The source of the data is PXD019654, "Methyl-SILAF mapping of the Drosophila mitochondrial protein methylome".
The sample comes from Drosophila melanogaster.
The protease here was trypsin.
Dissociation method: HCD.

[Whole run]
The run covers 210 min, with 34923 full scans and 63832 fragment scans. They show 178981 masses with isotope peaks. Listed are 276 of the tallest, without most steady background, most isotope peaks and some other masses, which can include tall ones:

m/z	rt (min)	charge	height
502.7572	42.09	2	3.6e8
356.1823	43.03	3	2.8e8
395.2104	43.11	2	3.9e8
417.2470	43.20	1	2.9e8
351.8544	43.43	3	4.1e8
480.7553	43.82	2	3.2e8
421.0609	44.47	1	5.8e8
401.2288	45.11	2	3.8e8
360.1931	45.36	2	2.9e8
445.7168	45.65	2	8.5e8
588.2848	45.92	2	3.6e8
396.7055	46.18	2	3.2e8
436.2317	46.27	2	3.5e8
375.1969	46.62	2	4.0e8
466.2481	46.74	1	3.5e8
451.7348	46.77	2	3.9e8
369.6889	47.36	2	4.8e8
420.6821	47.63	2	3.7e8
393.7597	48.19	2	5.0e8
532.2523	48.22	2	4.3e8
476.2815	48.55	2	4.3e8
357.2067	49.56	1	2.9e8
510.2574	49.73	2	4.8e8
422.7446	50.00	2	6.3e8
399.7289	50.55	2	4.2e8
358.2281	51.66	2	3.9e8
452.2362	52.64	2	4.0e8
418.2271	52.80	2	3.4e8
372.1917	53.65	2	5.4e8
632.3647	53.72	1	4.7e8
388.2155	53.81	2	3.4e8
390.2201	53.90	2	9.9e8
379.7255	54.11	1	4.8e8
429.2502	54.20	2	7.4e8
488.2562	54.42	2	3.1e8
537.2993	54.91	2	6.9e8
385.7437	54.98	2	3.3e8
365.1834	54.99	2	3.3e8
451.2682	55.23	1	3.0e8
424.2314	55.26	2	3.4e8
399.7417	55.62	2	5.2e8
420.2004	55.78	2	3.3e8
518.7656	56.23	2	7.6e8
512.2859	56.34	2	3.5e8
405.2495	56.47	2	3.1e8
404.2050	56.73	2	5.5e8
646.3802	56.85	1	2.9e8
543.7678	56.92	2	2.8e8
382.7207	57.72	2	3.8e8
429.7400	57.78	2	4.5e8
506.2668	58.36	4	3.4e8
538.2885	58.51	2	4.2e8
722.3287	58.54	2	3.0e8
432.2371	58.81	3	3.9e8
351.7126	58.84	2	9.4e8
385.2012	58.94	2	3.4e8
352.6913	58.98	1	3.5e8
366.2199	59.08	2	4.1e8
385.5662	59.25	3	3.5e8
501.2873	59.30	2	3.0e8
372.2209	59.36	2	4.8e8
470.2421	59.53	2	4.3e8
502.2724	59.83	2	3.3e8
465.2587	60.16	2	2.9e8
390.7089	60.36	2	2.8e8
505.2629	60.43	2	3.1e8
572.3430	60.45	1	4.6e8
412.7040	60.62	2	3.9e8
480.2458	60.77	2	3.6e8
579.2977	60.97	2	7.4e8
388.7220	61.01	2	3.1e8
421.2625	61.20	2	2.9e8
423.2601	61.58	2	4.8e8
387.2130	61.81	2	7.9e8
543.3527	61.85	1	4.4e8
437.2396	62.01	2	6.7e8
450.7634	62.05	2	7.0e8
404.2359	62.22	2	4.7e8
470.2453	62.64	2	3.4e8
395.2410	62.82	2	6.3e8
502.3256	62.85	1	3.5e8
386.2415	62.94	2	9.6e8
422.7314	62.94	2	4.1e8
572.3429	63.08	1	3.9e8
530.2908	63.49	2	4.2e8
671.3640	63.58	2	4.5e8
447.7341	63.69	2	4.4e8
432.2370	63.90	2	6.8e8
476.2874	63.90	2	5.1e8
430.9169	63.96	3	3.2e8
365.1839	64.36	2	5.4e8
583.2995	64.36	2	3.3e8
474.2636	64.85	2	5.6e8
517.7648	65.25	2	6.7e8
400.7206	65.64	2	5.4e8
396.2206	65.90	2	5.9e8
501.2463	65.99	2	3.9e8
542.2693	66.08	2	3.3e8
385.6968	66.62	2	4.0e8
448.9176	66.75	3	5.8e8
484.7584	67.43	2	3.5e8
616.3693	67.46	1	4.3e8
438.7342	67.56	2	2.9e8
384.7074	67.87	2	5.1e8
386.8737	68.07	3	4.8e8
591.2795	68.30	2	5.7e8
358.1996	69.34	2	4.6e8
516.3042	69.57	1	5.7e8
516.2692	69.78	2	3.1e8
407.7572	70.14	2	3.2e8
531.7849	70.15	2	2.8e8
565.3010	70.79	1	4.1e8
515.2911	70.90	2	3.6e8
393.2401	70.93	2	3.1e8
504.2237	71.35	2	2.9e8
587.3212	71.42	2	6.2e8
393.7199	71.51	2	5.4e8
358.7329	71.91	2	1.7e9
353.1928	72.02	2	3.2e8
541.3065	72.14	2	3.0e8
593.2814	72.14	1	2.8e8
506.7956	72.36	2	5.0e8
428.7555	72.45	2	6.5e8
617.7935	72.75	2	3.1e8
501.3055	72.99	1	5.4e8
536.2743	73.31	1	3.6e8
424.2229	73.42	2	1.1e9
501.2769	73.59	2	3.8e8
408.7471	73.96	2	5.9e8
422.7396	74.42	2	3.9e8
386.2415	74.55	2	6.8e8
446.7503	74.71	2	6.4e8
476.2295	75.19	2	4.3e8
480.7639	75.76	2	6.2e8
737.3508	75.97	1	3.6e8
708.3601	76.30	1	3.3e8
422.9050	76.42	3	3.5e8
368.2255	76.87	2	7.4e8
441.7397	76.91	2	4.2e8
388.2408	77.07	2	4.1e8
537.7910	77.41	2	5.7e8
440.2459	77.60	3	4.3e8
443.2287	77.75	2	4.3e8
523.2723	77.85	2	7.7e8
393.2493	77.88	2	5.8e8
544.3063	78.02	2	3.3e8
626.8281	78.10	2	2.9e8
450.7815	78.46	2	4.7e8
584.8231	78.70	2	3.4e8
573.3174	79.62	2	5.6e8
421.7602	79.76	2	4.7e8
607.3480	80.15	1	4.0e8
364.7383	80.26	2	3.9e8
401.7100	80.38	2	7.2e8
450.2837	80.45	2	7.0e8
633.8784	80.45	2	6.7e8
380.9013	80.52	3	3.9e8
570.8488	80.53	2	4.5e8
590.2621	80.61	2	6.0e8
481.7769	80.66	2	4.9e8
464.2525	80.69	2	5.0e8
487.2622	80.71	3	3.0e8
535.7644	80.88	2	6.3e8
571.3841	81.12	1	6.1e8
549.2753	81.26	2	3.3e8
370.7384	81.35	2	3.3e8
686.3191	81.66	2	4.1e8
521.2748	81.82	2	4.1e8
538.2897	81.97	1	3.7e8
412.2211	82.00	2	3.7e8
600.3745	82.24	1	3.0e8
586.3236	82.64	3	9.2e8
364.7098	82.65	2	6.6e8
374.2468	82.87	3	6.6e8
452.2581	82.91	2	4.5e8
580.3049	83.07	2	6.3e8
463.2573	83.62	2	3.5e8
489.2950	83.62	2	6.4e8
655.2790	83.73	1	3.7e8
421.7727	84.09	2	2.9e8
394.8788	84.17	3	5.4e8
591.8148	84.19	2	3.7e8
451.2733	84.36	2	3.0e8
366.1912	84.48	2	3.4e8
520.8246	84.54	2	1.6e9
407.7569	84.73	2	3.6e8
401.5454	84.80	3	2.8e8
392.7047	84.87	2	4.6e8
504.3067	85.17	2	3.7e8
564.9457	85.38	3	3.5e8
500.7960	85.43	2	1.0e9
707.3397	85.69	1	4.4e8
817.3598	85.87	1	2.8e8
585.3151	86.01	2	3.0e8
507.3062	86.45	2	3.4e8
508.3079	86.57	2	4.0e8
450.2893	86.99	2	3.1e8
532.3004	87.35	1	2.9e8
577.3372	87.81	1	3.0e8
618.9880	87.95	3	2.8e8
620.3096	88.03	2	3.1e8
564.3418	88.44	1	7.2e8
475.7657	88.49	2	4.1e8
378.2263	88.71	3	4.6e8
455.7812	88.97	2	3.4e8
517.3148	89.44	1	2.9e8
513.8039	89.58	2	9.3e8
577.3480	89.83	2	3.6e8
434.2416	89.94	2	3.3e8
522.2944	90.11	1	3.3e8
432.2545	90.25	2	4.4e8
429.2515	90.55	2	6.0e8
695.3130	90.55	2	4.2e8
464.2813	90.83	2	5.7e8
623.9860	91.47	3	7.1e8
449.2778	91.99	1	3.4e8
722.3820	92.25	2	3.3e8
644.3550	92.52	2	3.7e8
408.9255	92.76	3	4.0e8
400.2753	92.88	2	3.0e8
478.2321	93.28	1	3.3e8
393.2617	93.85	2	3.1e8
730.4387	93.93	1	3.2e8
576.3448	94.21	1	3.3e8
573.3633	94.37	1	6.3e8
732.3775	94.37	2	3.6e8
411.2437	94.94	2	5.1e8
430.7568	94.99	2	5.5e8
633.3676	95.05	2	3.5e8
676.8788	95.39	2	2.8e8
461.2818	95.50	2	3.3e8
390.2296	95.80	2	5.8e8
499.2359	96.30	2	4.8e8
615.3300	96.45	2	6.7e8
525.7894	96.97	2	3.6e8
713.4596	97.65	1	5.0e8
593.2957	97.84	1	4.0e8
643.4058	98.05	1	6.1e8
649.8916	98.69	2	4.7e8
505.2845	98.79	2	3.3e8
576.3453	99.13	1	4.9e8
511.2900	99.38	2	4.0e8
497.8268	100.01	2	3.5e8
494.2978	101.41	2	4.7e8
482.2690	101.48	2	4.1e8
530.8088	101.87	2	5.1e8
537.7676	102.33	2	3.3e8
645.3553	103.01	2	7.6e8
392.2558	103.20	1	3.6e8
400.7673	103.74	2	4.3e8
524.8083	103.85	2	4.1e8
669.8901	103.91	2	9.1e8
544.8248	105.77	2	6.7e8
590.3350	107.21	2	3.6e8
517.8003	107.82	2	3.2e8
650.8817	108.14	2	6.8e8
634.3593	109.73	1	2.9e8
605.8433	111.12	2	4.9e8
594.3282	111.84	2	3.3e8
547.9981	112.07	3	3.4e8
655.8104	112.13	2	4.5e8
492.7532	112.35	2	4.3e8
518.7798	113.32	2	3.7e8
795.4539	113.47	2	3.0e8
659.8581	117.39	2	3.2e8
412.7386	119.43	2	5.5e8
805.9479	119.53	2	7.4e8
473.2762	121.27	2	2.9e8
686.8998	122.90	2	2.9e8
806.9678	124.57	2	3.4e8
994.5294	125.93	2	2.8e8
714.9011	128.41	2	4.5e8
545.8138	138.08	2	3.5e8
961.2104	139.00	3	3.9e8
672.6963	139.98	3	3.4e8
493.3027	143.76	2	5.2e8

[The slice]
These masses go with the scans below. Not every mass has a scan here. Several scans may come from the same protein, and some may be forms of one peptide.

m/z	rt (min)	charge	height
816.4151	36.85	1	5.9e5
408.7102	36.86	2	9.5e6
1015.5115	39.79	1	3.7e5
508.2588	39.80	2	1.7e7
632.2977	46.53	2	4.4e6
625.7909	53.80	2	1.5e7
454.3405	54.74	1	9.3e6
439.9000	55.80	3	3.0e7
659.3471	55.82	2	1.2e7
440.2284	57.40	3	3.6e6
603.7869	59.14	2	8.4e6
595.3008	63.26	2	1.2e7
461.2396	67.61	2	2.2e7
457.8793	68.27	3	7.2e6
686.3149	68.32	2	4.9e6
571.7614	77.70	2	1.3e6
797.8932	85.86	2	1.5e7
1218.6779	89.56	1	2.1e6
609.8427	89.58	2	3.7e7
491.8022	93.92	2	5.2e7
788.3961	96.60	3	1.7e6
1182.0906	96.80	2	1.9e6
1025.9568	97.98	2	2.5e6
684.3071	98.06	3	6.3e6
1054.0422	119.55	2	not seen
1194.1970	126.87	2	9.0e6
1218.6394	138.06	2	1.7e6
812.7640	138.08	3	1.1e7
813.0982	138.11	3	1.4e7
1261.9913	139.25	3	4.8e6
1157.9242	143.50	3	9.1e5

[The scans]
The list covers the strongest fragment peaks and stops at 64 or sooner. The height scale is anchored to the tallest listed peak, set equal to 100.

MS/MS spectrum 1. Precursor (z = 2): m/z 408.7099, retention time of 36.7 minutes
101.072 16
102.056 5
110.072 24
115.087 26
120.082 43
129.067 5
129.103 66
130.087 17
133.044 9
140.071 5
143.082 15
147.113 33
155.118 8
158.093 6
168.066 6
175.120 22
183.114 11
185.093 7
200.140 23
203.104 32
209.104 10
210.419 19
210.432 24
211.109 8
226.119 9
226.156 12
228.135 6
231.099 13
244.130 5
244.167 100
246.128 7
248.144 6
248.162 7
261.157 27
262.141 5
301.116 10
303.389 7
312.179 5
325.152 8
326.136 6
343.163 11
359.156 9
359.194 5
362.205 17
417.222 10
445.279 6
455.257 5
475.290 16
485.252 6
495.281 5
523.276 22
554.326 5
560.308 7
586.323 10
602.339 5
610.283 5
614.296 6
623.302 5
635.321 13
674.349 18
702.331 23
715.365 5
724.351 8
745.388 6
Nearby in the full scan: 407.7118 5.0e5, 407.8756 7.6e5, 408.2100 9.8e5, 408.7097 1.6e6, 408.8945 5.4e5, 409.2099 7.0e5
Peptide: TEQVDPK (99%)
Source protein: Very long-chain specific acyl-CoA dehydrogenase, mitochondrial (CG7461-RB, C9QPI7)
Fragment ions: Q immonium at 101.07, E immonium at 102.06, y1-H2O+ at 129.10, y1-NH3+ at 130.09, y1+ at 147.11, a2+ at 203.10, y2-H2O+ at 226.16, b2+ at 231.10, y2+ at 244.17, int(QVD) at 343.16, b3+ at 359.16, y3+ at 359.19, y5+ at 586.32, y6+ at 715.37

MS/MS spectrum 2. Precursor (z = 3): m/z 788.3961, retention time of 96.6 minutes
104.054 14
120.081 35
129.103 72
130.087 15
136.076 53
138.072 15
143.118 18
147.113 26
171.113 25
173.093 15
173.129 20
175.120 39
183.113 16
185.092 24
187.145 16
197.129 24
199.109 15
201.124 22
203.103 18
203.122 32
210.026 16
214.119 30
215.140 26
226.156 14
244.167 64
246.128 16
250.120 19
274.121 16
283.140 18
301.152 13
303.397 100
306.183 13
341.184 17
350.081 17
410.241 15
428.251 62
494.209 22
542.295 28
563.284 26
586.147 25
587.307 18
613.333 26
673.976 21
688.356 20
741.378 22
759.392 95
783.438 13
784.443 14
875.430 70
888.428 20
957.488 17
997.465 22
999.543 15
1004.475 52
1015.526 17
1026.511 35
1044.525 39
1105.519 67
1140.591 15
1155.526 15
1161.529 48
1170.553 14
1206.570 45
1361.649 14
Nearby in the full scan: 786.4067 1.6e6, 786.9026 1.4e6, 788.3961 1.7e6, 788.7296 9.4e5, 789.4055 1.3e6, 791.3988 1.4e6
Peptide: KDETITAPTSLTTEDFANPSPK (99%)
Source protein: NADH dehydrogenase [ubiquinone] 1 beta subcomplex subunit 11, mitochondrial (NP15.6, Q9V3L7)
Fragment ions: F immonium at 120.08, y1-H2O+ at 129.10, y1-NH3+ at 130.09, y1+ at 147.11, int(PT-CO) at 171.11, int(TA) at 173.09, int(SL-CO) at 173.13, int(SL-H2O) at 183.11, int(PS) at 185.09, int(TI-CO) at 187.15, int(TI-H2O) at 197.13, int(PT) at 199.11, int(SL) at 201.12, int(TT) at 203.10, int(TI) at 215.14, y2-H2O+ at 226.16, y2+ at 244.17, int(ANP) at 283.14, y4-H2O+ at 410.24, y4+ at 428.25, y5+ at 542.30, b5+ at 587.31, y6+ at 613.33, b6+ at 688.36, b7-H2O+ at 741.38, b7+ at 759.39, y8+ at 875.43, b9+ at 957.49, y9+ at 1004.48, b10-H2O+ at 1026.51, b10+ at 1044.53, y10+ at 1105.52, b11-NH3+ at 1140.59, y11+ at 1206.57

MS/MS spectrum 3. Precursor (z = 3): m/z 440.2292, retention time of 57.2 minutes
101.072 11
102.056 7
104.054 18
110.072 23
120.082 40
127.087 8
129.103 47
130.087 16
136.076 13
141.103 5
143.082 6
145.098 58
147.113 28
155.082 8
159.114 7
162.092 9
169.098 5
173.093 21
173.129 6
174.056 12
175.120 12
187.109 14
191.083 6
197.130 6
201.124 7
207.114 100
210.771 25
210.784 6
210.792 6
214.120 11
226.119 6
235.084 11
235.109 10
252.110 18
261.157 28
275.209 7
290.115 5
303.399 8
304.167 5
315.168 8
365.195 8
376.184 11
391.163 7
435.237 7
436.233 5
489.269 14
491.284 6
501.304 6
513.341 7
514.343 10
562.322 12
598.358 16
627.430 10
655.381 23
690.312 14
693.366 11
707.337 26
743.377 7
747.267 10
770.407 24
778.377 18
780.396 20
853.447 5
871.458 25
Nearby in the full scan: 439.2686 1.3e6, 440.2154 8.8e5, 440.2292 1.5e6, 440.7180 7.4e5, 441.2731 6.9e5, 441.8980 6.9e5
Peptide: SFGGVTN(+0.98)GPPEKK (99%)
Source protein: Very long-chain specific acyl-CoA dehydrogenase, mitochondrial (CG7461-RB, C9QPI7)
Fragment ions: E immonium at 102.06, F immonium at 120.08, y1-H2O+ at 129.10, y1-NH3+ at 130.09, y1+ at 147.11, a2+ at 207.11, int(GGV) at 214.12, b2+ at 235.11, y2+ at 275.21, int(GGVT) at 315.17, y8++ at 436.23, y4+ at 501.30, y5+ at 598.36, y6+ at 655.38, y7+ at 770.41, y8-H2O+ at 853.45, y8+ at 871.46

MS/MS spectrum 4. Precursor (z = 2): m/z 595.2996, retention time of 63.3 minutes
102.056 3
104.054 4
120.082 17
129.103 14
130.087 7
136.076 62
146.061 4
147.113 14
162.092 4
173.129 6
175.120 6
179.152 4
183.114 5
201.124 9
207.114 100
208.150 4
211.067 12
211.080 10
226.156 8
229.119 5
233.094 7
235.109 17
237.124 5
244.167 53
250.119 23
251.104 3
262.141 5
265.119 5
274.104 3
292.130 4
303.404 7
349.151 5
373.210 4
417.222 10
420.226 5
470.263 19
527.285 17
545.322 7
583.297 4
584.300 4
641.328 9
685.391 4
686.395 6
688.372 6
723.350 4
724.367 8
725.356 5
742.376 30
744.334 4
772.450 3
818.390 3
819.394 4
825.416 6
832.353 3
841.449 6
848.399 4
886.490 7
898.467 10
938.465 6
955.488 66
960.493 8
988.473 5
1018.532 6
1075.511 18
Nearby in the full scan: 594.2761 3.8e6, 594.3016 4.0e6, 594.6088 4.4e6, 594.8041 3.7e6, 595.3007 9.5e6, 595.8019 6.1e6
Relative to scan 3, the neutral mass is about 129.08 Da lighter. Recurring here: scan 3's b2+ and y1+. Shifted by that mass: that scan's y7+ to 641.33 (y6+ here), y8+ to 742.38 (y7+ here).
Peptide: SFGGVTNGPPEK (90%) or SFGGVTNGPEPK (5%)
Source protein: Very long-chain specific acyl-CoA dehydrogenase, mitochondrial (CG7461-RB, C9QPI7)
Fragment ions, assuming the first: E immonium at 102.06, F immonium at 120.08, y1-H2O+ at 129.10, y1-NH3+ at 130.09, y1+ at 147.11, int(VT-CO) at 173.13, int(VT-H2O) at 183.11, int(VT) at 201.12, a2+ at 207.11, b2+ at 235.11, b3+ at 292.13, b4+ at 349.15, y3+ at 373.21, y4+ at 470.26, y5+ at 527.29, y6+ at 641.33, y7-H2O+ at 724.37, y7-NH3+ at 725.36, y7+ at 742.38, y8+ at 841.45, y9+ at 898.47, y10-NH3+ at 938.47, y10+ at 955.49

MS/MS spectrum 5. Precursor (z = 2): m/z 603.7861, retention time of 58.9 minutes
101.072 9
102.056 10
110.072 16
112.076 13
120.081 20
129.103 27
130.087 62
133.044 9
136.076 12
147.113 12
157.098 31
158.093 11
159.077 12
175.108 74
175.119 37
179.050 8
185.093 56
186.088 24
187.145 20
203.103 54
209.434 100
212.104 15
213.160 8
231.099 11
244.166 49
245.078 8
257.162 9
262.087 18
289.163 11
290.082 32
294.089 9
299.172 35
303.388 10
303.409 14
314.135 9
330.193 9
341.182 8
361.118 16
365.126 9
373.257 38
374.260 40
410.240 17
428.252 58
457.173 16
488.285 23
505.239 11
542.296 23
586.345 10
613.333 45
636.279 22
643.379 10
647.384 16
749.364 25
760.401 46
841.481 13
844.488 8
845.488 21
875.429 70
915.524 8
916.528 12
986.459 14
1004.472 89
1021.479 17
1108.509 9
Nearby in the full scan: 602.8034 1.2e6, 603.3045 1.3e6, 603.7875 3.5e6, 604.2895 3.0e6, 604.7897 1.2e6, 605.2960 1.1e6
Relative to scan 2, this peptide measures about 1156.61 Da lighter. The peaks in common include scan 2's y1+, y2+, y4+, y5+, y6+, y8+ and y9+.
Peptide: TTEDFANPSPK (99%)
Source protein: NADH dehydrogenase [ubiquinone] 1 beta subcomplex subunit 11, mitochondrial (NP15.6, Q9V3L7)
Fragment ions: E immonium at 102.06, F immonium at 120.08, y1-H2O+ at 129.10, y1-NH3+ at 130.09, y1+ at 147.11, int(AN-CO) at 158.09, a2+ at 175.11, b2-H2O+ at 185.09, int(AN) at 186.09, b2+ at 203.10, int(NP) at 212.10, int(TE) at 231.10, y2+ at 244.17, int(ED) at 245.08, b3-H2O+ at 314.14, y4-H2O+ at 410.24, y4+ at 428.25, y5+ at 542.30, y6+ at 613.33, y7+ at 760.40, y8+ at 875.43, y9-H2O+ at 986.46, y9+ at 1004.47

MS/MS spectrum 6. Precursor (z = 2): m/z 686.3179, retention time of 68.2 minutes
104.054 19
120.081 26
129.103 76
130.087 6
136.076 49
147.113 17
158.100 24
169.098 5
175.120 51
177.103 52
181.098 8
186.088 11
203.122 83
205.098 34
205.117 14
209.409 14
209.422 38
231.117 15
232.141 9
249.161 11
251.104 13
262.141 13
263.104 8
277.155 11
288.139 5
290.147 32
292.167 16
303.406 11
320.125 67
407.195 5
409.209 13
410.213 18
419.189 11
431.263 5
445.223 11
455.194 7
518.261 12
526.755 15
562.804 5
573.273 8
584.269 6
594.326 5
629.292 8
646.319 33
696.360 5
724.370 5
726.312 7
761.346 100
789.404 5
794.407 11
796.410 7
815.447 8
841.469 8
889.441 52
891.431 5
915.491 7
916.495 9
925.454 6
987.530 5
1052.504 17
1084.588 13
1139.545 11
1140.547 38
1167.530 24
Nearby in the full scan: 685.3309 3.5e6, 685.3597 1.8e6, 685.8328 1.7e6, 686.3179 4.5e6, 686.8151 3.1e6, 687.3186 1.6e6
Peptide: GFDYKDQVEDR (99%)
Source protein: NADH dehydrogenase [ubiquinone] 1 beta subcomplex subunit 11, mitochondrial (NP15.6, Q9V3L7)
Fragment ions: F immonium at 120.08, Y immonium at 136.08, y1+ at 175.12, a2+ at 177.10, b2+ at 205.10, int(FD) at 263.10, y2+ at 290.15, int(YK) at 292.17, b3+ at 320.13, int(DYK) at 407.20, y3+ at 419.19, y7++ at 445.22, y4+ at 518.26, y8++ at 526.76, y9++ at 584.27, y5-NH3+ at 629.29, y5+ at 646.32, b6+ at 726.31, y6+ at 761.35, y7+ at 889.44, y8+ at 1052.50, y9+ at 1167.53

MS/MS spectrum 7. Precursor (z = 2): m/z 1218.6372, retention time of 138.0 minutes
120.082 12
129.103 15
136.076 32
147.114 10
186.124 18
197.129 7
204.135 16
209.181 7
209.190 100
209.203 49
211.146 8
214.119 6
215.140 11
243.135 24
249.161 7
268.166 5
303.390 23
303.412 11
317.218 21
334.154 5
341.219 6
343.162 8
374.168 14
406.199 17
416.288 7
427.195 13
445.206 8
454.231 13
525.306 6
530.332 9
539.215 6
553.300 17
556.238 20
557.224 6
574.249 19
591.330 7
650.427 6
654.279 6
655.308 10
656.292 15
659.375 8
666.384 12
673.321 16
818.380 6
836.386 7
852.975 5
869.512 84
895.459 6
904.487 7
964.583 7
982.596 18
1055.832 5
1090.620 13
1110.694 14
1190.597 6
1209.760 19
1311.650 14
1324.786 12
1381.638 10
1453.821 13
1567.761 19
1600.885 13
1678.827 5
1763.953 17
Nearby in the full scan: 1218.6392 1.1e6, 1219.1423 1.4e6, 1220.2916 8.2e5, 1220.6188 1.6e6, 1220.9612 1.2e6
Peptide: ASNTAEVYFEDVKIPIENVLGK (99%)
Source protein: Very long-chain specific acyl-CoA dehydrogenase, mitochondrial (CG7461-RB, C9QPI7)
Fragment ions: F immonium at 120.08, y1-H2O+ at 129.10, Y immonium at 136.08, y1+ at 147.11, y2-H2O+ at 186.12, y2+ at 204.14, int(IP) at 211.15, int(NV) at 214.12, int(IE-CO) at 215.14, int(IE) at 243.14, y3+ at 317.22, int(ENV) at 343.16, b4+ at 374.17, y4+ at 416.29, b5-H2O+ at 427.20, b5+ at 445.21, int(PIEN) at 454.23, y5+ at 530.33, int(PIENV) at 553.30, b6-H2O+ at 556.24, b6-NH3+ at 557.22, b6+ at 574.25, b7-H2O+ at 655.31, b7-NH3+ at 656.29, y6+ at 659.38, int(PIENVL) at 666.38, b7+ at 673.32, b8+ at 836.39, y8+ at 869.51, y9-H2O+ at 964.58, y9+ at 982.60, y10+ at 1110.69, y11+ at 1209.76, y12+ at 1324.79, y13+ at 1453.82, b14+ at 1567.76, y14+ at 1600.89, y15+ at 1763.95

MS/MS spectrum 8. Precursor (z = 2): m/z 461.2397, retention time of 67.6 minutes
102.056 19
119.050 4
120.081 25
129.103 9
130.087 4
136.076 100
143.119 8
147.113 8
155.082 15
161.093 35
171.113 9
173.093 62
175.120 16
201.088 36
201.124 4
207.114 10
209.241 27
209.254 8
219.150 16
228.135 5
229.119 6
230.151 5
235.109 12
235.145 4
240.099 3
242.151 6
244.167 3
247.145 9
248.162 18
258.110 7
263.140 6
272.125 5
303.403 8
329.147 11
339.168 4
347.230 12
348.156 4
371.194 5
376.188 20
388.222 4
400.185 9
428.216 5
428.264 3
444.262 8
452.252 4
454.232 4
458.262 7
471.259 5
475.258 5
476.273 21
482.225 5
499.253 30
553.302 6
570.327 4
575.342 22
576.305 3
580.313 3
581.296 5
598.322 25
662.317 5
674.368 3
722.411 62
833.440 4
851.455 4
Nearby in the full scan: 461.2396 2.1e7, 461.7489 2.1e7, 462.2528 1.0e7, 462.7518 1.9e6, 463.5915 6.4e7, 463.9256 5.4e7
Peptide: VAAEQVYAA (99%)
Source protein: Very long-chain specific acyl-CoA dehydrogenase, mitochondrial (CG7461-RB, C9QPI7)
Fragment ions: E immonium at 102.06, Y immonium at 136.08, a2+ at 143.12, y2+ at 161.09, b2+ at 171.11, b3+ at 242.15, int(AAE) at 272.13, int(AEQ) at 329.15, b4+ at 371.19, int(AAEQ) at 400.19, int(AEQV) at 428.22, a5+ at 471.26, b5-NH3+ at 482.23, b5+ at 499.25, a6+ at 570.33, b6-H2O+ at 580.31, b6-NH3+ at 581.30, b6+ at 598.32, y6-H2O+ at 662.32

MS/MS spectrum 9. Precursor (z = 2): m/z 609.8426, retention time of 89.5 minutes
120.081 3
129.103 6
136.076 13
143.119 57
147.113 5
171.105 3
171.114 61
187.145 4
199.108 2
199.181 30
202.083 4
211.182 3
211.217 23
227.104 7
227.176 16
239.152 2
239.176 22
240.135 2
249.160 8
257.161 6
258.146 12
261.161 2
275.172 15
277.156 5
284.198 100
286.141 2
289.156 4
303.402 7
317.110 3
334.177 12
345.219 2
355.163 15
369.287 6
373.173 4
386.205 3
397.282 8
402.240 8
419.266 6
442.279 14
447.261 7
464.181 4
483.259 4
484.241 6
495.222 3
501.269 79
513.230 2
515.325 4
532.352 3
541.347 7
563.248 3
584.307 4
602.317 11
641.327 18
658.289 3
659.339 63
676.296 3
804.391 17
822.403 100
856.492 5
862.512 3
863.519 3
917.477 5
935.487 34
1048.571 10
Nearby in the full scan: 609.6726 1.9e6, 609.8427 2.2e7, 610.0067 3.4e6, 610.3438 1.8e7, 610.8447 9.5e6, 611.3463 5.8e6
Peptide: GILLYGTPEQK (99%)
Source protein: Very long-chain specific acyl-CoA dehydrogenase, mitochondrial (CG7461-RB, C9QPI7)
Fragment ions: y1-H2O+ at 129.10, Y immonium at 136.08, a2+ at 143.12, y1+ at 147.11, b2+ at 171.11, int(TP) at 199.11, int(IL-CO) at 199.18, int(PE) at 227.10, int(IL) at 227.18, int(LY-CO) at 249.16, y2-H2O+ at 257.16, y2-NH3+ at 258.15, y2+ at 275.17, int(LY) at 277.16, b3+ at 284.20, int(LYG) at 334.18, int(PEQ) at 355.16, a4+ at 369.29, y3-H2O+ at 386.21, b4+ at 397.28, int(LLYG) at 447.26, y4-H2O+ at 483.26, y4-NH3+ at 484.24, y4+ at 501.27, y5-H2O+ at 584.31, y5+ at 602.32, y6-H2O+ at 641.33, y6+ at 659.34, y7-H2O+ at 804.39, y7+ at 822.40, y8-H2O+ at 917.48, y8+ at 935.49, y9+ at 1048.57

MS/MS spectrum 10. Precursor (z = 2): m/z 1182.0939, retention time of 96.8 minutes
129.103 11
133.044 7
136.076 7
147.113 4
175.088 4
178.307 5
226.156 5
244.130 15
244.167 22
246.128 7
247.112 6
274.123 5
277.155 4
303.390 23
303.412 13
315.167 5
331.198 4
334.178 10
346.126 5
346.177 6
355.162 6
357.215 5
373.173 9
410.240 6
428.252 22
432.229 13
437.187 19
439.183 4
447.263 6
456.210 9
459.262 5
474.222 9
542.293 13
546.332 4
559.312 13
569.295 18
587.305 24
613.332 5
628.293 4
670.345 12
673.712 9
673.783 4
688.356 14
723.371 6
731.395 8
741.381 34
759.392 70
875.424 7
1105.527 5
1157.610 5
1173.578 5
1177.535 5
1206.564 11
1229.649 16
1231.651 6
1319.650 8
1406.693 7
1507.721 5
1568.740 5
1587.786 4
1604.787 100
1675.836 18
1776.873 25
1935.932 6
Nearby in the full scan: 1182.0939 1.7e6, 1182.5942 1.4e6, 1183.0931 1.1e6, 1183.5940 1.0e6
Same neutral mass as scan 2, at another charge and at about the same time. Recurring here: that scan's y1+, y2+, y4+, y5+, y6+, y8+, y10+ and y11+.
Peptide: KDETITAPTSLTTEDFANPSPK (99%)
Source protein: NADH dehydrogenase [ubiquinone] 1 beta subcomplex subunit 11, mitochondrial (NP15.6, Q9V3L7)
Fragment ions: y1-H2O+ at 129.10, y1+ at 147.11, y2-H2O+ at 226.16, b2+ at 244.13, y2+ at 244.17, y3+ at 331.20, int(DET) at 346.13, b3-H2O+ at 355.16, b3+ at 373.17, y4-H2O+ at 410.24, y4+ at 428.25, b4-H2O+ at 456.21, b4+ at 474.22, y5+ at 542.29, a5+ at 559.31, b5-H2O+ at 569.30, b5+ at 587.31, y6+ at 613.33, b6-H2O+ at 670.35, b6+ at 688.36, a7+ at 731.40, b7-H2O+ at 741.38, b7+ at 759.39, y8+ at 875.42, y10+ at 1105.53, b11+ at 1157.61, precursor-NH3++ at 1173.58, y11+ at 1206.56, y12+ at 1319.65, y13+ at 1406.69, y14+ at 1507.72, y15+ at 1604.79, y16+ at 1675.84, y17+ at 1776.87, b18+ at 1935.93

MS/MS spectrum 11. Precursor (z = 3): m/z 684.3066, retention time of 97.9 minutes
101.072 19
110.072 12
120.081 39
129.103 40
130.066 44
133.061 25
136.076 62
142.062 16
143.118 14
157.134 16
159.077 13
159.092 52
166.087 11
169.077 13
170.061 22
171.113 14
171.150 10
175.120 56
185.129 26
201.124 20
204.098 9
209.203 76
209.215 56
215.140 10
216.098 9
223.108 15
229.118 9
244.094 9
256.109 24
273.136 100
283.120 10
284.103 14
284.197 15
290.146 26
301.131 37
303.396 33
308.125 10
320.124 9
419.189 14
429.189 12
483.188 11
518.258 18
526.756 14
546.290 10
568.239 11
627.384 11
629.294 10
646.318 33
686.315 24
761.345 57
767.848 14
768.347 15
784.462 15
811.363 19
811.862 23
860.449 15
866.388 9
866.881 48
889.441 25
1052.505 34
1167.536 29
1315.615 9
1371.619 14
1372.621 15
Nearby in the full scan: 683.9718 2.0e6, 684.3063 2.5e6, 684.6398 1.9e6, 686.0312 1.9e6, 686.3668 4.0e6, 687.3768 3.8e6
Peptide: NWQSYGFDYKDQVEDR as its M+1 isotope (99%)
Source protein: NADH dehydrogenase [ubiquinone] 1 beta subcomplex subunit 11, mitochondrial (NP15.6, Q9V3L7)
Fragment ions: Q immonium at 101.07, F immonium at 120.08, Y immonium at 136.08, W immonium at 159.09, y1+ at 175.12, int(VE-CO) at 201.12, int(QS) at 216.10, int(VE) at 229.12, int(DQ) at 244.09, a2+ at 273.14, b2-H2O+ at 283.12, b2-NH3+ at 284.10, y2+ at 290.15, b2+ at 301.13, int(SYG) at 308.13, int(GFD) at 320.12, y3+ at 419.19, b3+ at 429.19, int(YGFD) at 483.19, y4+ at 518.26, y8++ at 526.76, y5-NH3+ at 629.29, y5+ at 646.32, y11++ at 686.32, y6+ at 761.35, y12++ at 767.85, y12++ 13C at 768.35, y13++ at 811.36, y13++ 13C at 811.86, y14-H2O++ at 866.39, y14-NH3++ at 866.88, y7+ at 889.44, y8+ at 1052.51, y9+ at 1167.54, y11+ at 1371.62, y11+ 13C at 1372.62

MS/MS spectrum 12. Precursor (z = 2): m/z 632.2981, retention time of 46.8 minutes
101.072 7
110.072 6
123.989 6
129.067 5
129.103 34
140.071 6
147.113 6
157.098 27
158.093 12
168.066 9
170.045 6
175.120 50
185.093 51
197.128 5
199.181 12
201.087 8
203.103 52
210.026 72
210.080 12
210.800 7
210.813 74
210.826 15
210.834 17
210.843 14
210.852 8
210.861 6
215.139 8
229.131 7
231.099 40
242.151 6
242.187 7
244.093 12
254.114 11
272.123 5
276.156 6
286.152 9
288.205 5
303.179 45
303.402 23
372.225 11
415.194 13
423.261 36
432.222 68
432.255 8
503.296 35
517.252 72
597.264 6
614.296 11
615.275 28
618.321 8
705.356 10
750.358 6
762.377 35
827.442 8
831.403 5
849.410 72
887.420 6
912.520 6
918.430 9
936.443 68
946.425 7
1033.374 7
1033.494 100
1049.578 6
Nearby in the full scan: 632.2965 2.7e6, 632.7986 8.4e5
Peptide: TEPSSGSDAGSIR (99%)
Source protein: Very long-chain specific acyl-CoA dehydrogenase, mitochondrial (CG7461-RB, C9QPI7)
Fragment ions: int(AG-CO) at 101.07, int(AG) at 129.07, int(PS-CO) at 157.10, y1-NH3+ at 158.09, y1+ at 175.12, int(PS) at 185.09, a2+ at 203.10, b2+ at 231.10, int(DAG) at 244.09, int(PSS-H2O) at 254.11, int(PSS) at 272.12, y2+ at 288.21, y4+ at 432.26, y5+ at 503.30, y11++ at 517.25, y6+ at 618.32, y7+ at 705.36, y8+ at 762.38, y9-H2O+ at 831.40, y9+ at 849.41, y10-H2O+ at 918.43, y10+ at 936.44, y11+ at 1033.49

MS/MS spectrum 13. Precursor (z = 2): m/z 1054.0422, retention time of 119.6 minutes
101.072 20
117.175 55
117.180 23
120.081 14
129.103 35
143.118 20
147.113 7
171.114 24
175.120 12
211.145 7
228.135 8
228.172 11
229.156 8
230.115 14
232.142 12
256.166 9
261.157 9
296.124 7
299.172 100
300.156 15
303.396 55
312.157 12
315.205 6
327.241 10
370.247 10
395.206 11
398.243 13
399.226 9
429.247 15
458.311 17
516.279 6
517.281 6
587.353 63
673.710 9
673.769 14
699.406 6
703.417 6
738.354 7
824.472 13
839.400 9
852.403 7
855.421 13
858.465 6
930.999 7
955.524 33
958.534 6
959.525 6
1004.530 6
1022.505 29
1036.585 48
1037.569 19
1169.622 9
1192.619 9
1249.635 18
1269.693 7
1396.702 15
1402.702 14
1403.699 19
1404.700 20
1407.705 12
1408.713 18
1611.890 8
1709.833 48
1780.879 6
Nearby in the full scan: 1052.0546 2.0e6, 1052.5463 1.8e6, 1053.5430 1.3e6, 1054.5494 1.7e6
Peptide: GIQVPSEFGGLGLNNTQYGR (99%)
Source protein: Very long-chain specific acyl-CoA dehydrogenase, mitochondrial (CG7461-RB, C9QPI7)
Fragment ions: Q immonium at 101.07, F immonium at 120.08, a2+ at 143.12, b2+ at 171.11, y1+ at 175.12, int(GGL) at 228.14, y2+ at 232.14, b3+ at 299.17, a4+ at 370.25, y3+ at 395.21, b4+ at 398.24, y6+ at 738.35, y7+ at 852.40, y16++ at 855.42, y9+ at 1022.51, y11+ at 1192.62, y12+ at 1249.64, y13+ at 1396.70, y16+ at 1709.83

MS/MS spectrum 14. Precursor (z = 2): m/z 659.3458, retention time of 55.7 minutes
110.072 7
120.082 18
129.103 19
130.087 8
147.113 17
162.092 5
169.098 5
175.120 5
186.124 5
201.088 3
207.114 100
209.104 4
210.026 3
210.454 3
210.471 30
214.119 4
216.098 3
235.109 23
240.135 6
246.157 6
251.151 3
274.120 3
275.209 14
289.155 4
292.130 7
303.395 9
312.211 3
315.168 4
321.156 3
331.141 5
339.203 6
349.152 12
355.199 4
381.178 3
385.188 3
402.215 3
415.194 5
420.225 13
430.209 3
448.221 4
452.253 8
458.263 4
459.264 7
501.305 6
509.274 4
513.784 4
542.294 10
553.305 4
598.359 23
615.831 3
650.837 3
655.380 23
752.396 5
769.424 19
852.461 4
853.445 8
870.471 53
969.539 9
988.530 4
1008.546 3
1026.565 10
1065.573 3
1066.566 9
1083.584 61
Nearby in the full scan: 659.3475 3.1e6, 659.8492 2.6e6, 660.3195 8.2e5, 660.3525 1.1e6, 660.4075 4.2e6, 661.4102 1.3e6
Compared with scan 3, the neutral mass is about 0.99 Da lighter. Shared peaks include that scan's b2+, y1+, y2+, y4+, y5+ and y6+. Moved by the same mass: that scan's y7+ to 769.42, y8+ to 870.47.
Peptide: SFGGVTNGPPEKK (99%)
Source protein: Very long-chain specific acyl-CoA dehydrogenase, mitochondrial (CG7461-RB, C9QPI7)
Fragment ions: F immonium at 120.08, y1-H2O+ at 129.10, y1-NH3+ at 130.09, y1+ at 147.11, a2+ at 207.11, int(GGV) at 214.12, int(TN) at 216.10, b2+ at 235.11, b3-H2O+ at 274.12, y2+ at 275.21, b3+ at 292.13, int(VTN) at 315.17, a4+ at 321.16, b4-H2O+ at 331.14, b4+ at 349.15, int(PEK) at 355.20, int(GPPE) at 381.18, a5+ at 420.23, b5-H2O+ at 430.21, b5+ at 448.22, int(PPEK) at 452.25, y4+ at 501.31, y10++ at 513.78, y11++ at 542.29, y5+ at 598.36, y12++ at 615.83, precursor-NH3++ at 650.84, y6+ at 655.38, y7-NH3+ at 752.40, y7+ at 769.42, y8-H2O+ at 852.46, y8-NH3+ at 853.45, y8+ at 870.47, y9+ at 969.54, y10-H2O+ at 1008.55, y10+ at 1026.57, y11-H2O+ at 1065.57, y11-NH3+ at 1066.57, y11+ at 1083.58

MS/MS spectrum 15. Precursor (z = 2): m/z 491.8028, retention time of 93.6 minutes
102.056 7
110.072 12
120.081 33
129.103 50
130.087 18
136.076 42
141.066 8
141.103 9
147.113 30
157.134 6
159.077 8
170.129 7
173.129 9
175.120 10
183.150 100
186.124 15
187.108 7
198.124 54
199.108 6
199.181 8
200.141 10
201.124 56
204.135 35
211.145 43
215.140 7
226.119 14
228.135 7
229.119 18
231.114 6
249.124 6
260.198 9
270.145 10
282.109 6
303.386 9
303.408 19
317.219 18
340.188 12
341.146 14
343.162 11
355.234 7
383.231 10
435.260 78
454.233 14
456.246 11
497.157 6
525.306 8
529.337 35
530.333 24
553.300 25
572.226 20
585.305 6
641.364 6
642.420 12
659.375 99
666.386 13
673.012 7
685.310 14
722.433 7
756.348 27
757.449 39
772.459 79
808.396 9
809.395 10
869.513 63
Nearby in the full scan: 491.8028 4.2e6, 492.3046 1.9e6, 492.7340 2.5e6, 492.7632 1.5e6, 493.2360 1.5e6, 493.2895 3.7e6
Relative to scan 7, the neutral mass is about 1453.67 Da lighter. Recurring here: scan 7's y1+, y2+, y3+, y5+, y6+ and y8+.
Peptide: IPIENVLGK (99%)
Source protein: Very long-chain specific acyl-CoA dehydrogenase, mitochondrial (CG7461-RB, C9QPI7)
Fragment ions: E immonium at 102.06, y1-H2O+ at 129.10, y1-NH3+ at 130.09, y1+ at 147.11, a2+ at 183.15, y2-H2O+ at 186.12, y2-NH3+ at 187.11, y2+ at 204.14, b2+ at 211.15, y3+ at 317.22, int(PIE) at 340.19, int(ENV) at 343.16, y8++ at 435.26, int(PIEN) at 454.23, int(IENV) at 456.25, y5+ at 530.33, int(PIENV) at 553.30, y6-H2O+ at 641.36, y6+ at 659.38, b6+ at 666.39, y7+ at 772.46, y8+ at 869.51

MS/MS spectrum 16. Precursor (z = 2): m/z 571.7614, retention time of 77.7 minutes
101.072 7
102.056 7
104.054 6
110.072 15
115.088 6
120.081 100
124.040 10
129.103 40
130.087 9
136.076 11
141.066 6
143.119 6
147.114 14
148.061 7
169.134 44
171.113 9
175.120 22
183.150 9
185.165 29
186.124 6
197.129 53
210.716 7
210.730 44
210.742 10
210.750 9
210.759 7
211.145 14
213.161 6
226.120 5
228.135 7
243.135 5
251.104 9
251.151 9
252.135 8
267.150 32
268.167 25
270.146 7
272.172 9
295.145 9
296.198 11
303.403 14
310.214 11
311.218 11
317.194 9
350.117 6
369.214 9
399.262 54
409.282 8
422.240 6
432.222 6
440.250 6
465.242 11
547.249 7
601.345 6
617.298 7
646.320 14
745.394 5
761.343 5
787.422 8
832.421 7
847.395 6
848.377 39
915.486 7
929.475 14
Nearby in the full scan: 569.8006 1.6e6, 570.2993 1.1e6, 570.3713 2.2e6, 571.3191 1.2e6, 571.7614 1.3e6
Peptide: FFSDVN(+0.98)DAAR (99%)
Source protein: Very long-chain specific acyl-CoA dehydrogenase, mitochondrial (CG7461-RB, C9QPI7)
Fragment ions: F immonium at 120.08, y1+ at 175.12, a2+ at 267.15, b2+ at 295.15, y3+ at 317.19, y4+ at 432.22, y5+ at 547.25, y6+ at 646.32, y7+ at 761.34, y8+ at 848.38

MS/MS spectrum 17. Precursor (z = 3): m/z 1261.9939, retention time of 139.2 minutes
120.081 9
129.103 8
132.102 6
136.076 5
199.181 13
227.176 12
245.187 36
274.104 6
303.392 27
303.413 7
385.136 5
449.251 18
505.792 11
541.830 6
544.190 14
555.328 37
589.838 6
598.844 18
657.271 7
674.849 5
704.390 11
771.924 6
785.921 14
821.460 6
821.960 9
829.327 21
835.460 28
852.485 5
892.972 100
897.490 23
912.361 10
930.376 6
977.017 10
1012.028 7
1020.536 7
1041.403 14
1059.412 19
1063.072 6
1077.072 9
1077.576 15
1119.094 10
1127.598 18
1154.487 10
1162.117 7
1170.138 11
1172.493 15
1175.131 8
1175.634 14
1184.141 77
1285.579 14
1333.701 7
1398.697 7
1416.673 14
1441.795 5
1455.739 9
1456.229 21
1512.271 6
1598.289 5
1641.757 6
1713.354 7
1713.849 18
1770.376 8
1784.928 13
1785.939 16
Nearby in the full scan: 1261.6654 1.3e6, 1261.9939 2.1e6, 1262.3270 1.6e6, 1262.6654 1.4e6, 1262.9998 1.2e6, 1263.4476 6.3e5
Peptide: RRELAGVDLVSPNYVDPASITLPSDEDLGDTEIII as its M+1 isotope (99%)
Source protein: NADH dehydrogenase [ubiquinone] 1 beta subcomplex subunit 11, mitochondrial (NP15.6, Q9V3L7)
Fragment ions: y1+ at 132.10, Y immonium at 136.08, y2-H2O+ at 227.18, y2+ at 245.19, int(GDT) at 274.10, b8++ at 449.25, b9++ at 505.79, int(PSDED) at 544.19, b11-H2O++ at 589.84, b11++ at 598.84, int(PSDEDL) at 657.27, b13++ at 704.39, b14++ at 785.92, b15++ at 835.46, b16++ at 892.97, b8+ at 897.49, b18++ at 977.02, b19-NH3++ at 1012.03, b19++ at 1020.54, b20++ at 1077.07, b20++ 13C at 1077.58, b21-NH3++ at 1119.09, b21++ at 1127.60, b22-H2O++ at 1175.13, b22-NH3++ at 1175.63, b22++ at 1184.14, b25++ at 1333.70, y13+ at 1416.67, b27++ at 1455.74, b27++ 13C at 1456.23, b28++ at 1512.27, b30++ at 1598.29, b32++ at 1713.35, b32++ 13C at 1713.85, b16+ at 1784.93, b16+ 13C at 1785.94

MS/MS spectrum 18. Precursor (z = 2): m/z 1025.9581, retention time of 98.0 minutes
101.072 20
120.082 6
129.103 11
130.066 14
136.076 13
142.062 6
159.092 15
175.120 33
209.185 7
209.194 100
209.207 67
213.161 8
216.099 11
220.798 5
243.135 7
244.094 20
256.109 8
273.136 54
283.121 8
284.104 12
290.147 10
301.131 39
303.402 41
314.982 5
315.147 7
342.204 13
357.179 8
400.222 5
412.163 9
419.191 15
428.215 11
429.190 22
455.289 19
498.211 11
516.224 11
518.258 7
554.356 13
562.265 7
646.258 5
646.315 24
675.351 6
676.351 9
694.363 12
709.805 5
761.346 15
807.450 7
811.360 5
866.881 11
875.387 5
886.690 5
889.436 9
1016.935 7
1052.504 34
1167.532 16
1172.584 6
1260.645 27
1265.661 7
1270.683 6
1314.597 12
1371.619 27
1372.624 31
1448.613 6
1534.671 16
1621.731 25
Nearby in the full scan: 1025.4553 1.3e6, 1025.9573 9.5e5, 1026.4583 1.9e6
Peptide: NWQSYGFDYKDQVEDR as its M+1 isotope (99%)
Source protein: NADH dehydrogenase [ubiquinone] 1 beta subcomplex subunit 11, mitochondrial (NP15.6, Q9V3L7)
Fragment ions: Q immonium at 101.07, F immonium at 120.08, Y immonium at 136.08, W immonium at 159.09, y1+ at 175.12, int(QS) at 216.10, int(DQ) at 244.09, a2+ at 273.14, b2-H2O+ at 283.12, b2-NH3+ at 284.10, y2+ at 290.15, b2+ at 301.13, int(WQ) at 315.15, int(QVE) at 357.18, b3-NH3+ at 412.16, y3+ at 419.19, b3+ at 429.19, b4-H2O+ at 498.21, b4+ at 516.22, y4+ at 518.26, y5+ at 646.32, y6+ at 761.35, y13++ at 811.36, y14-NH3++ at 866.88, y14++ at 875.39, y7+ at 889.44, precursor-NH3++ at 1016.94, y8+ at 1052.50, y9+ at 1167.53, y10+ at 1314.60, y11+ at 1371.62, y11+ 13C at 1372.62, y12+ at 1534.67, y13+ at 1621.73

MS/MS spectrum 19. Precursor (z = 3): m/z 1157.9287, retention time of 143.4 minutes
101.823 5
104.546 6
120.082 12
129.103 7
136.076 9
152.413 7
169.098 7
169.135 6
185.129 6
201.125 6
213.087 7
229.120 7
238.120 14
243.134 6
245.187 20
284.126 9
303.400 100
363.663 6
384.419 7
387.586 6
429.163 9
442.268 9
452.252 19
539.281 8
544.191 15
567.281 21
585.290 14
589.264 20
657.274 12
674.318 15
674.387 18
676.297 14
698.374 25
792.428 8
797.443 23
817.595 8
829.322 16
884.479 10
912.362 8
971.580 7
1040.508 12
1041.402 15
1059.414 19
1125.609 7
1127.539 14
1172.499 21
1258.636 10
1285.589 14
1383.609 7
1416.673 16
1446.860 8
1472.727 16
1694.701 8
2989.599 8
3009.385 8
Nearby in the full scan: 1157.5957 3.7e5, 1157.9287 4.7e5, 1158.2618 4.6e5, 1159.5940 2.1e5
Peptide: ELAGVDLVSPNYVDPASITLPSDEDLGDTEIII as its M+1 isotope (90%)
Source protein: NADH dehydrogenase [ubiquinone] 1 beta subcomplex subunit 11, mitochondrial (NP15.6, Q9V3L7)
Fragment ions: Y immonium at 136.08, b2+ at 243.13, y2+ at 245.19, int(DPA) at 284.13, int(PSDE) at 429.16, b5-H2O+ at 452.25, int(PSDED) at 544.19, b6-H2O+ at 567.28, b6+ at 585.29, int(PNYVD) at 589.26, int(PSDEDL) at 657.27, b7+ at 698.37, b8+ at 797.44, b9+ at 884.48, b12+ at 1258.64, y13+ at 1416.67, b14+ at 1472.73

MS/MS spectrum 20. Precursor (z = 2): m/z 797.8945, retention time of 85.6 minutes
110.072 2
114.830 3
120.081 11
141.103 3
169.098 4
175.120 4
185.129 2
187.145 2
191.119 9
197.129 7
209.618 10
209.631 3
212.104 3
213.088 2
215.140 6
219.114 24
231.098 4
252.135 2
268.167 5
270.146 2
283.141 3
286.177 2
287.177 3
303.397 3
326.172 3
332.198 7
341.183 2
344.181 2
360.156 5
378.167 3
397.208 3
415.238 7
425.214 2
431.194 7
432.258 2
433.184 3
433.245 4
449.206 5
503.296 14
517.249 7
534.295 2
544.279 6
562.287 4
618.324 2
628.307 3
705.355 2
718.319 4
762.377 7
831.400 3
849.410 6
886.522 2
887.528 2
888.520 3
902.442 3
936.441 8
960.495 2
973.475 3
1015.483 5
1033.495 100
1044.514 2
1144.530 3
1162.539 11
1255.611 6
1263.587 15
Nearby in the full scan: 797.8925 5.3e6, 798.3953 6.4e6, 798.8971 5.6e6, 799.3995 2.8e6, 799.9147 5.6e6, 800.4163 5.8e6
Compared with scan 12, the neutral mass is about 331.19 Da heavier. Shared peaks include that scan's y5+, y6+, y7+, y8+, y9+, y10+, y11+ and y11++. Shifted by that mass: scan 12's b2+ to 562.29 (b5+ here).
Peptide: FALTEPSSGSDAGSIR (99%)
Source protein: Very long-chain specific acyl-CoA dehydrogenase, mitochondrial (CG7461-RB, C9QPI7)
Fragment ions: F immonium at 120.08, y1+ at 175.12, int(AL) at 185.13, int(LT-CO) at 187.15, a2+ at 191.12, int(LT-H2O) at 197.13, int(TE-H2O) at 213.09, int(LT) at 215.14, b2+ at 219.11, int(TE) at 231.10, int(ALT-H2O) at 268.17, int(ALT) at 286.18, int(LTE-H2O) at 326.17, b3+ at 332.20, int(LTE) at 344.18, b4-H2O+ at 415.24, y4+ at 432.26, b4+ at 433.25, y5+ at 503.30, y11++ at 517.25, a5+ at 534.30, b5-H2O+ at 544.28, b5+ at 562.29, y6+ at 618.32, y7+ at 705.36, y8+ at 762.38, y9-H2O+ at 831.40, y9+ at 849.41, y10+ at 936.44, y11-H2O+ at 1015.48, y11+ at 1033.50, y12-H2O+ at 1144.53, y12+ at 1162.54, y13+ at 1263.59

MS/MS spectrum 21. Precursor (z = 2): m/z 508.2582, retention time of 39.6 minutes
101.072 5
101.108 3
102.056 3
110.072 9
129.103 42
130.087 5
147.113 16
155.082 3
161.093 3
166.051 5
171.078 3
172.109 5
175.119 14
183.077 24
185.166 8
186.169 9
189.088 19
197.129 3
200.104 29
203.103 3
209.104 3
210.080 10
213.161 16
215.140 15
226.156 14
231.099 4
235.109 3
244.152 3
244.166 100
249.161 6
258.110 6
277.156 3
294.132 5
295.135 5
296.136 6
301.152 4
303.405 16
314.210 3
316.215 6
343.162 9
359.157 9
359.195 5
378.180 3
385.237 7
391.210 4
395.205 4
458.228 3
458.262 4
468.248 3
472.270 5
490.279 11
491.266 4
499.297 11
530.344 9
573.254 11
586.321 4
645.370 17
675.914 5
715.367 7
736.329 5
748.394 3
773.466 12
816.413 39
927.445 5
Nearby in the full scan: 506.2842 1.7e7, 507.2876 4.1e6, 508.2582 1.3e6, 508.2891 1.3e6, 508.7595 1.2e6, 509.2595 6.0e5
Relative to scan 1, the neutral mass is about 199.10 Da heavier. The peaks in common include that scan's y1+, y2+, y3+, y5+ and y6+.
Peptide: AQTEQVDPK (99%)
Source protein: Very long-chain specific acyl-CoA dehydrogenase, mitochondrial (CG7461-RB, C9QPI7)
Fragment ions: Q immonium at 101.07, K immonium at 101.11, E immonium at 102.06, y1-H2O+ at 129.10, y1-NH3+ at 130.09, y1+ at 147.11, a2+ at 172.11, b2-NH3+ at 183.08, b2+ at 200.10, y2-H2O+ at 226.16, y2+ at 244.17, b3+ at 301.15, int(QVD) at 343.16, int(QTE) at 359.16, y3+ at 359.20, int(TEQV) at 458.23, y4+ at 458.26, y5+ at 586.32, y6+ at 715.37, y7+ at 816.41, y8-NH3+ at 927.45

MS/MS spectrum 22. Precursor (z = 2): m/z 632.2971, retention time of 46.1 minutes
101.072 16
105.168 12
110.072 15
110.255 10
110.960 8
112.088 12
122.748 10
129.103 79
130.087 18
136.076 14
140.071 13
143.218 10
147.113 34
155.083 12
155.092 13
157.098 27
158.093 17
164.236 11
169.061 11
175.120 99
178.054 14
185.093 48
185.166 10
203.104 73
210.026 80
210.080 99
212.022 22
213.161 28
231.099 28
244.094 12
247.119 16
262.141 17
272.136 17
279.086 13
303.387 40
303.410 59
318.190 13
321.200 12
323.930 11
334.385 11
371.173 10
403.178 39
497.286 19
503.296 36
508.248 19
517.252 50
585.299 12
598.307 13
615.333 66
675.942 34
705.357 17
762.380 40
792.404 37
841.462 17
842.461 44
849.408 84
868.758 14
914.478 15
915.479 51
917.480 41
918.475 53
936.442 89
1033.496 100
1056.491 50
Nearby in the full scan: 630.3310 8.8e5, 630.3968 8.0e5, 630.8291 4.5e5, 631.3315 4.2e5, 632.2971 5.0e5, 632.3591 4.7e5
The same precursor as scan 12. The peaks in common include scan 12's y1+, y5+, y7+, y8+, y9+, y10+, y11+ and y11++.
Peptide: TEPSSGSDAGSIR (99%)
Source protein: Very long-chain specific acyl-CoA dehydrogenase, mitochondrial (CG7461-RB, C9QPI7)
Fragment ions: R-NH3 immonium at 112.09, y1-NH3+ at 158.09, y1+ at 175.12, a2+ at 203.10, b2+ at 231.10, int(DAG) at 244.09, y5+ at 503.30, y11-H2O++ at 508.25, y11++ at 517.25, y7+ at 705.36, y8+ at 762.38, y9+ at 849.41, y10+ at 936.44, y11+ at 1033.50

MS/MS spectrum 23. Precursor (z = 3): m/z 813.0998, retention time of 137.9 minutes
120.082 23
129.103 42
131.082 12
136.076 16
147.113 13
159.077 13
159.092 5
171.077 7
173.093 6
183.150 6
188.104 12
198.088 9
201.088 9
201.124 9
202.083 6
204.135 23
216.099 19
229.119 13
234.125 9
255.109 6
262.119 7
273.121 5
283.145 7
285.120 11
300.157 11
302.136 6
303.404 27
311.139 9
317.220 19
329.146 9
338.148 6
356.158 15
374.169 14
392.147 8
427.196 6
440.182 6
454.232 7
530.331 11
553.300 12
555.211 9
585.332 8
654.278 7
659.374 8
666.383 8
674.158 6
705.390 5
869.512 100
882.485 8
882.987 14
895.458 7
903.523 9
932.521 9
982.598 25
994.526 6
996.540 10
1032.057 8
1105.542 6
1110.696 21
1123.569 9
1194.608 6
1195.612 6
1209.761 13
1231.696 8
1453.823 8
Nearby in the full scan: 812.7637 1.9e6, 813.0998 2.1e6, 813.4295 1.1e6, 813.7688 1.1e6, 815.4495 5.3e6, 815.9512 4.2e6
Peptide: ASNTAEVYFEDVKIPIENVLGK as its M+1 isotope (99%)
Source protein: Very long-chain specific acyl-CoA dehydrogenase, mitochondrial (CG7461-RB, C9QPI7)
Fragment ions: F immonium at 120.08, y1-H2O+ at 129.10, a2+ at 131.08, Y immonium at 136.08, y1+ at 147.11, b2+ at 159.08, int(TA) at 173.09, int(NT-CO) at 188.10, int(NT-H2O) at 198.09, int(AE) at 201.09, int(EV-CO) at 201.12, int(SN) at 202.08, y2+ at 204.14, int(NT) at 216.10, int(EV) at 229.12, b3-H2O+ at 255.11, b3+ at 273.12, int(YF-CO) at 283.15, int(AEV) at 300.16, int(TAE) at 302.14, int(YF) at 311.14, y3+ at 317.22, b4-H2O+ at 356.16, b4+ at 374.17, int(FED) at 392.15, b5-H2O+ at 427.20, int(YFE) at 440.18, int(PIEN) at 454.23, y5+ at 530.33, int(PIENV) at 553.30, int(YFED) at 555.21, y6+ at 659.37, int(PIENVL) at 666.38, y8+ at 869.51, y15++ at 882.49, y15++ 13C at 882.99, y9+ at 982.60, y17++ at 996.54, y18++ at 1032.06, y10+ at 1110.70, y11+ at 1209.76, y13+ at 1453.82

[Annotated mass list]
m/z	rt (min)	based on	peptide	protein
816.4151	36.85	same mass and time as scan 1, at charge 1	TEQVDPK	Very long-chain specific acyl-CoA dehydrogenase, mitochondrial (C9QPI7)
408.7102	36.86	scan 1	TEQVDPK	Very long-chain specific acyl-CoA dehydrogenase, mitochondrial (C9QPI7)
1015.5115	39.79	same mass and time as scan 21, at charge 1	AQTEQVDPK	Very long-chain specific acyl-CoA dehydrogenase, mitochondrial (C9QPI7)
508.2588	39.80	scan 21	AQTEQVDPK	Very long-chain specific acyl-CoA dehydrogenase, mitochondrial (C9QPI7)
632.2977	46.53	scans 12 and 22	TEPSSGSDAGSIR	Very long-chain specific acyl-CoA dehydrogenase, mitochondrial (C9QPI7)
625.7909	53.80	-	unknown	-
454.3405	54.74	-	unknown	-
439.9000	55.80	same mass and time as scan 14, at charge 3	SFGGVTNGPPEKK	Very long-chain specific acyl-CoA dehydrogenase, mitochondrial (C9QPI7)
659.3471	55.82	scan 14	SFGGVTNGPPEKK	Very long-chain specific acyl-CoA dehydrogenase, mitochondrial (C9QPI7)
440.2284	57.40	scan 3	SFGGVTN(+0.98)GPPEKK	Very long-chain specific acyl-CoA dehydrogenase, mitochondrial (C9QPI7)
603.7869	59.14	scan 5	TTEDFANPSPK	NP15.6
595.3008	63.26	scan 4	SFGGVTNGPPEK	Very long-chain specific acyl-CoA dehydrogenase, mitochondrial (C9QPI7)
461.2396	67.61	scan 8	VAAEQVYAA	Very long-chain specific acyl-CoA dehydrogenase, mitochondrial (C9QPI7)
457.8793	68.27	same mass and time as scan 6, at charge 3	GFDYKDQVEDR	NP15.6
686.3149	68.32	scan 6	GFDYKDQVEDR	NP15.6
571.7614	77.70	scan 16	FFSDVN(+0.98)DAAR	Very long-chain specific acyl-CoA dehydrogenase, mitochondrial (C9QPI7)
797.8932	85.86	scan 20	FALTEPSSGSDAGSIR	Very long-chain specific acyl-CoA dehydrogenase, mitochondrial (C9QPI7)
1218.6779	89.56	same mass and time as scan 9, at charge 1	GILLYGTPEQK	Very long-chain specific acyl-CoA dehydrogenase, mitochondrial (C9QPI7)
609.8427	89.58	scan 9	GILLYGTPEQK	Very long-chain specific acyl-CoA dehydrogenase, mitochondrial (C9QPI7)
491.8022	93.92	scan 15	IPIENVLGK	Very long-chain specific acyl-CoA dehydrogenase, mitochondrial (C9QPI7)
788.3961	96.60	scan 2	KDETITAPTSLTTEDFANPSPK	NP15.6
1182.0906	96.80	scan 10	KDETITAPTSLTTEDFANPSPK	NP15.6
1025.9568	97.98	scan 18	NWQSYGFDYKDQVEDR as its M+1 isotope	NP15.6
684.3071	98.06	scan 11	NWQSYGFDYKDQVEDR as its M+1 isotope	NP15.6
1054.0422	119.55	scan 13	GIQVPSEFGGLGLNNTQYGR	Very long-chain specific acyl-CoA dehydrogenase, mitochondrial (C9QPI7)
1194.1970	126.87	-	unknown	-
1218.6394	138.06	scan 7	ASNTAEVYFEDVKIPIENVLGK	Very long-chain specific acyl-CoA dehydrogenase, mitochondrial (C9QPI7)
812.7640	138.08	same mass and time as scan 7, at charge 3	ASNTAEVYFEDVKIPIENVLGK	Very long-chain specific acyl-CoA dehydrogenase, mitochondrial (C9QPI7)
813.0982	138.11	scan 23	ASNTAEVYFEDVKIPIENVLGK as its M+1 isotope	Very long-chain specific acyl-CoA dehydrogenase, mitochondrial (C9QPI7)
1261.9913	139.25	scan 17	RRELAGVDLVSPNYVDPASITLPSDEDLGDTEIII as its M+1 isotope	NP15.6
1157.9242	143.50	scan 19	ELAGVDLVSPNYVDPASITLPSDEDLGDTEIII as its M+1 isotope	NP15.6

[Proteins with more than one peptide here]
- Scans 1, 3, 4, 7, 8, 9, 12, 13, 14, 15, 16, 20, 21, 22 and 23: 12 peptides of Very long-chain specific acyl-CoA dehydrogenase, mitochondrial (CG7461-RB, C9QPI7). These scans cover residues 102-111, 133-152, 178-188, 195-219, 253-261, 277-289 and 294-315 of its 644 residues.
- Scans 2, 5, 6, 10, 11, 17, 18 and 19: 6 peptides of NADH dehydrogenase [ubiquinone] 1 beta subcomplex subunit 11, mitochondrial (NP15.6, Q9V3L7). These scans cover residues 35-72 and 116-150 of its 150 residues.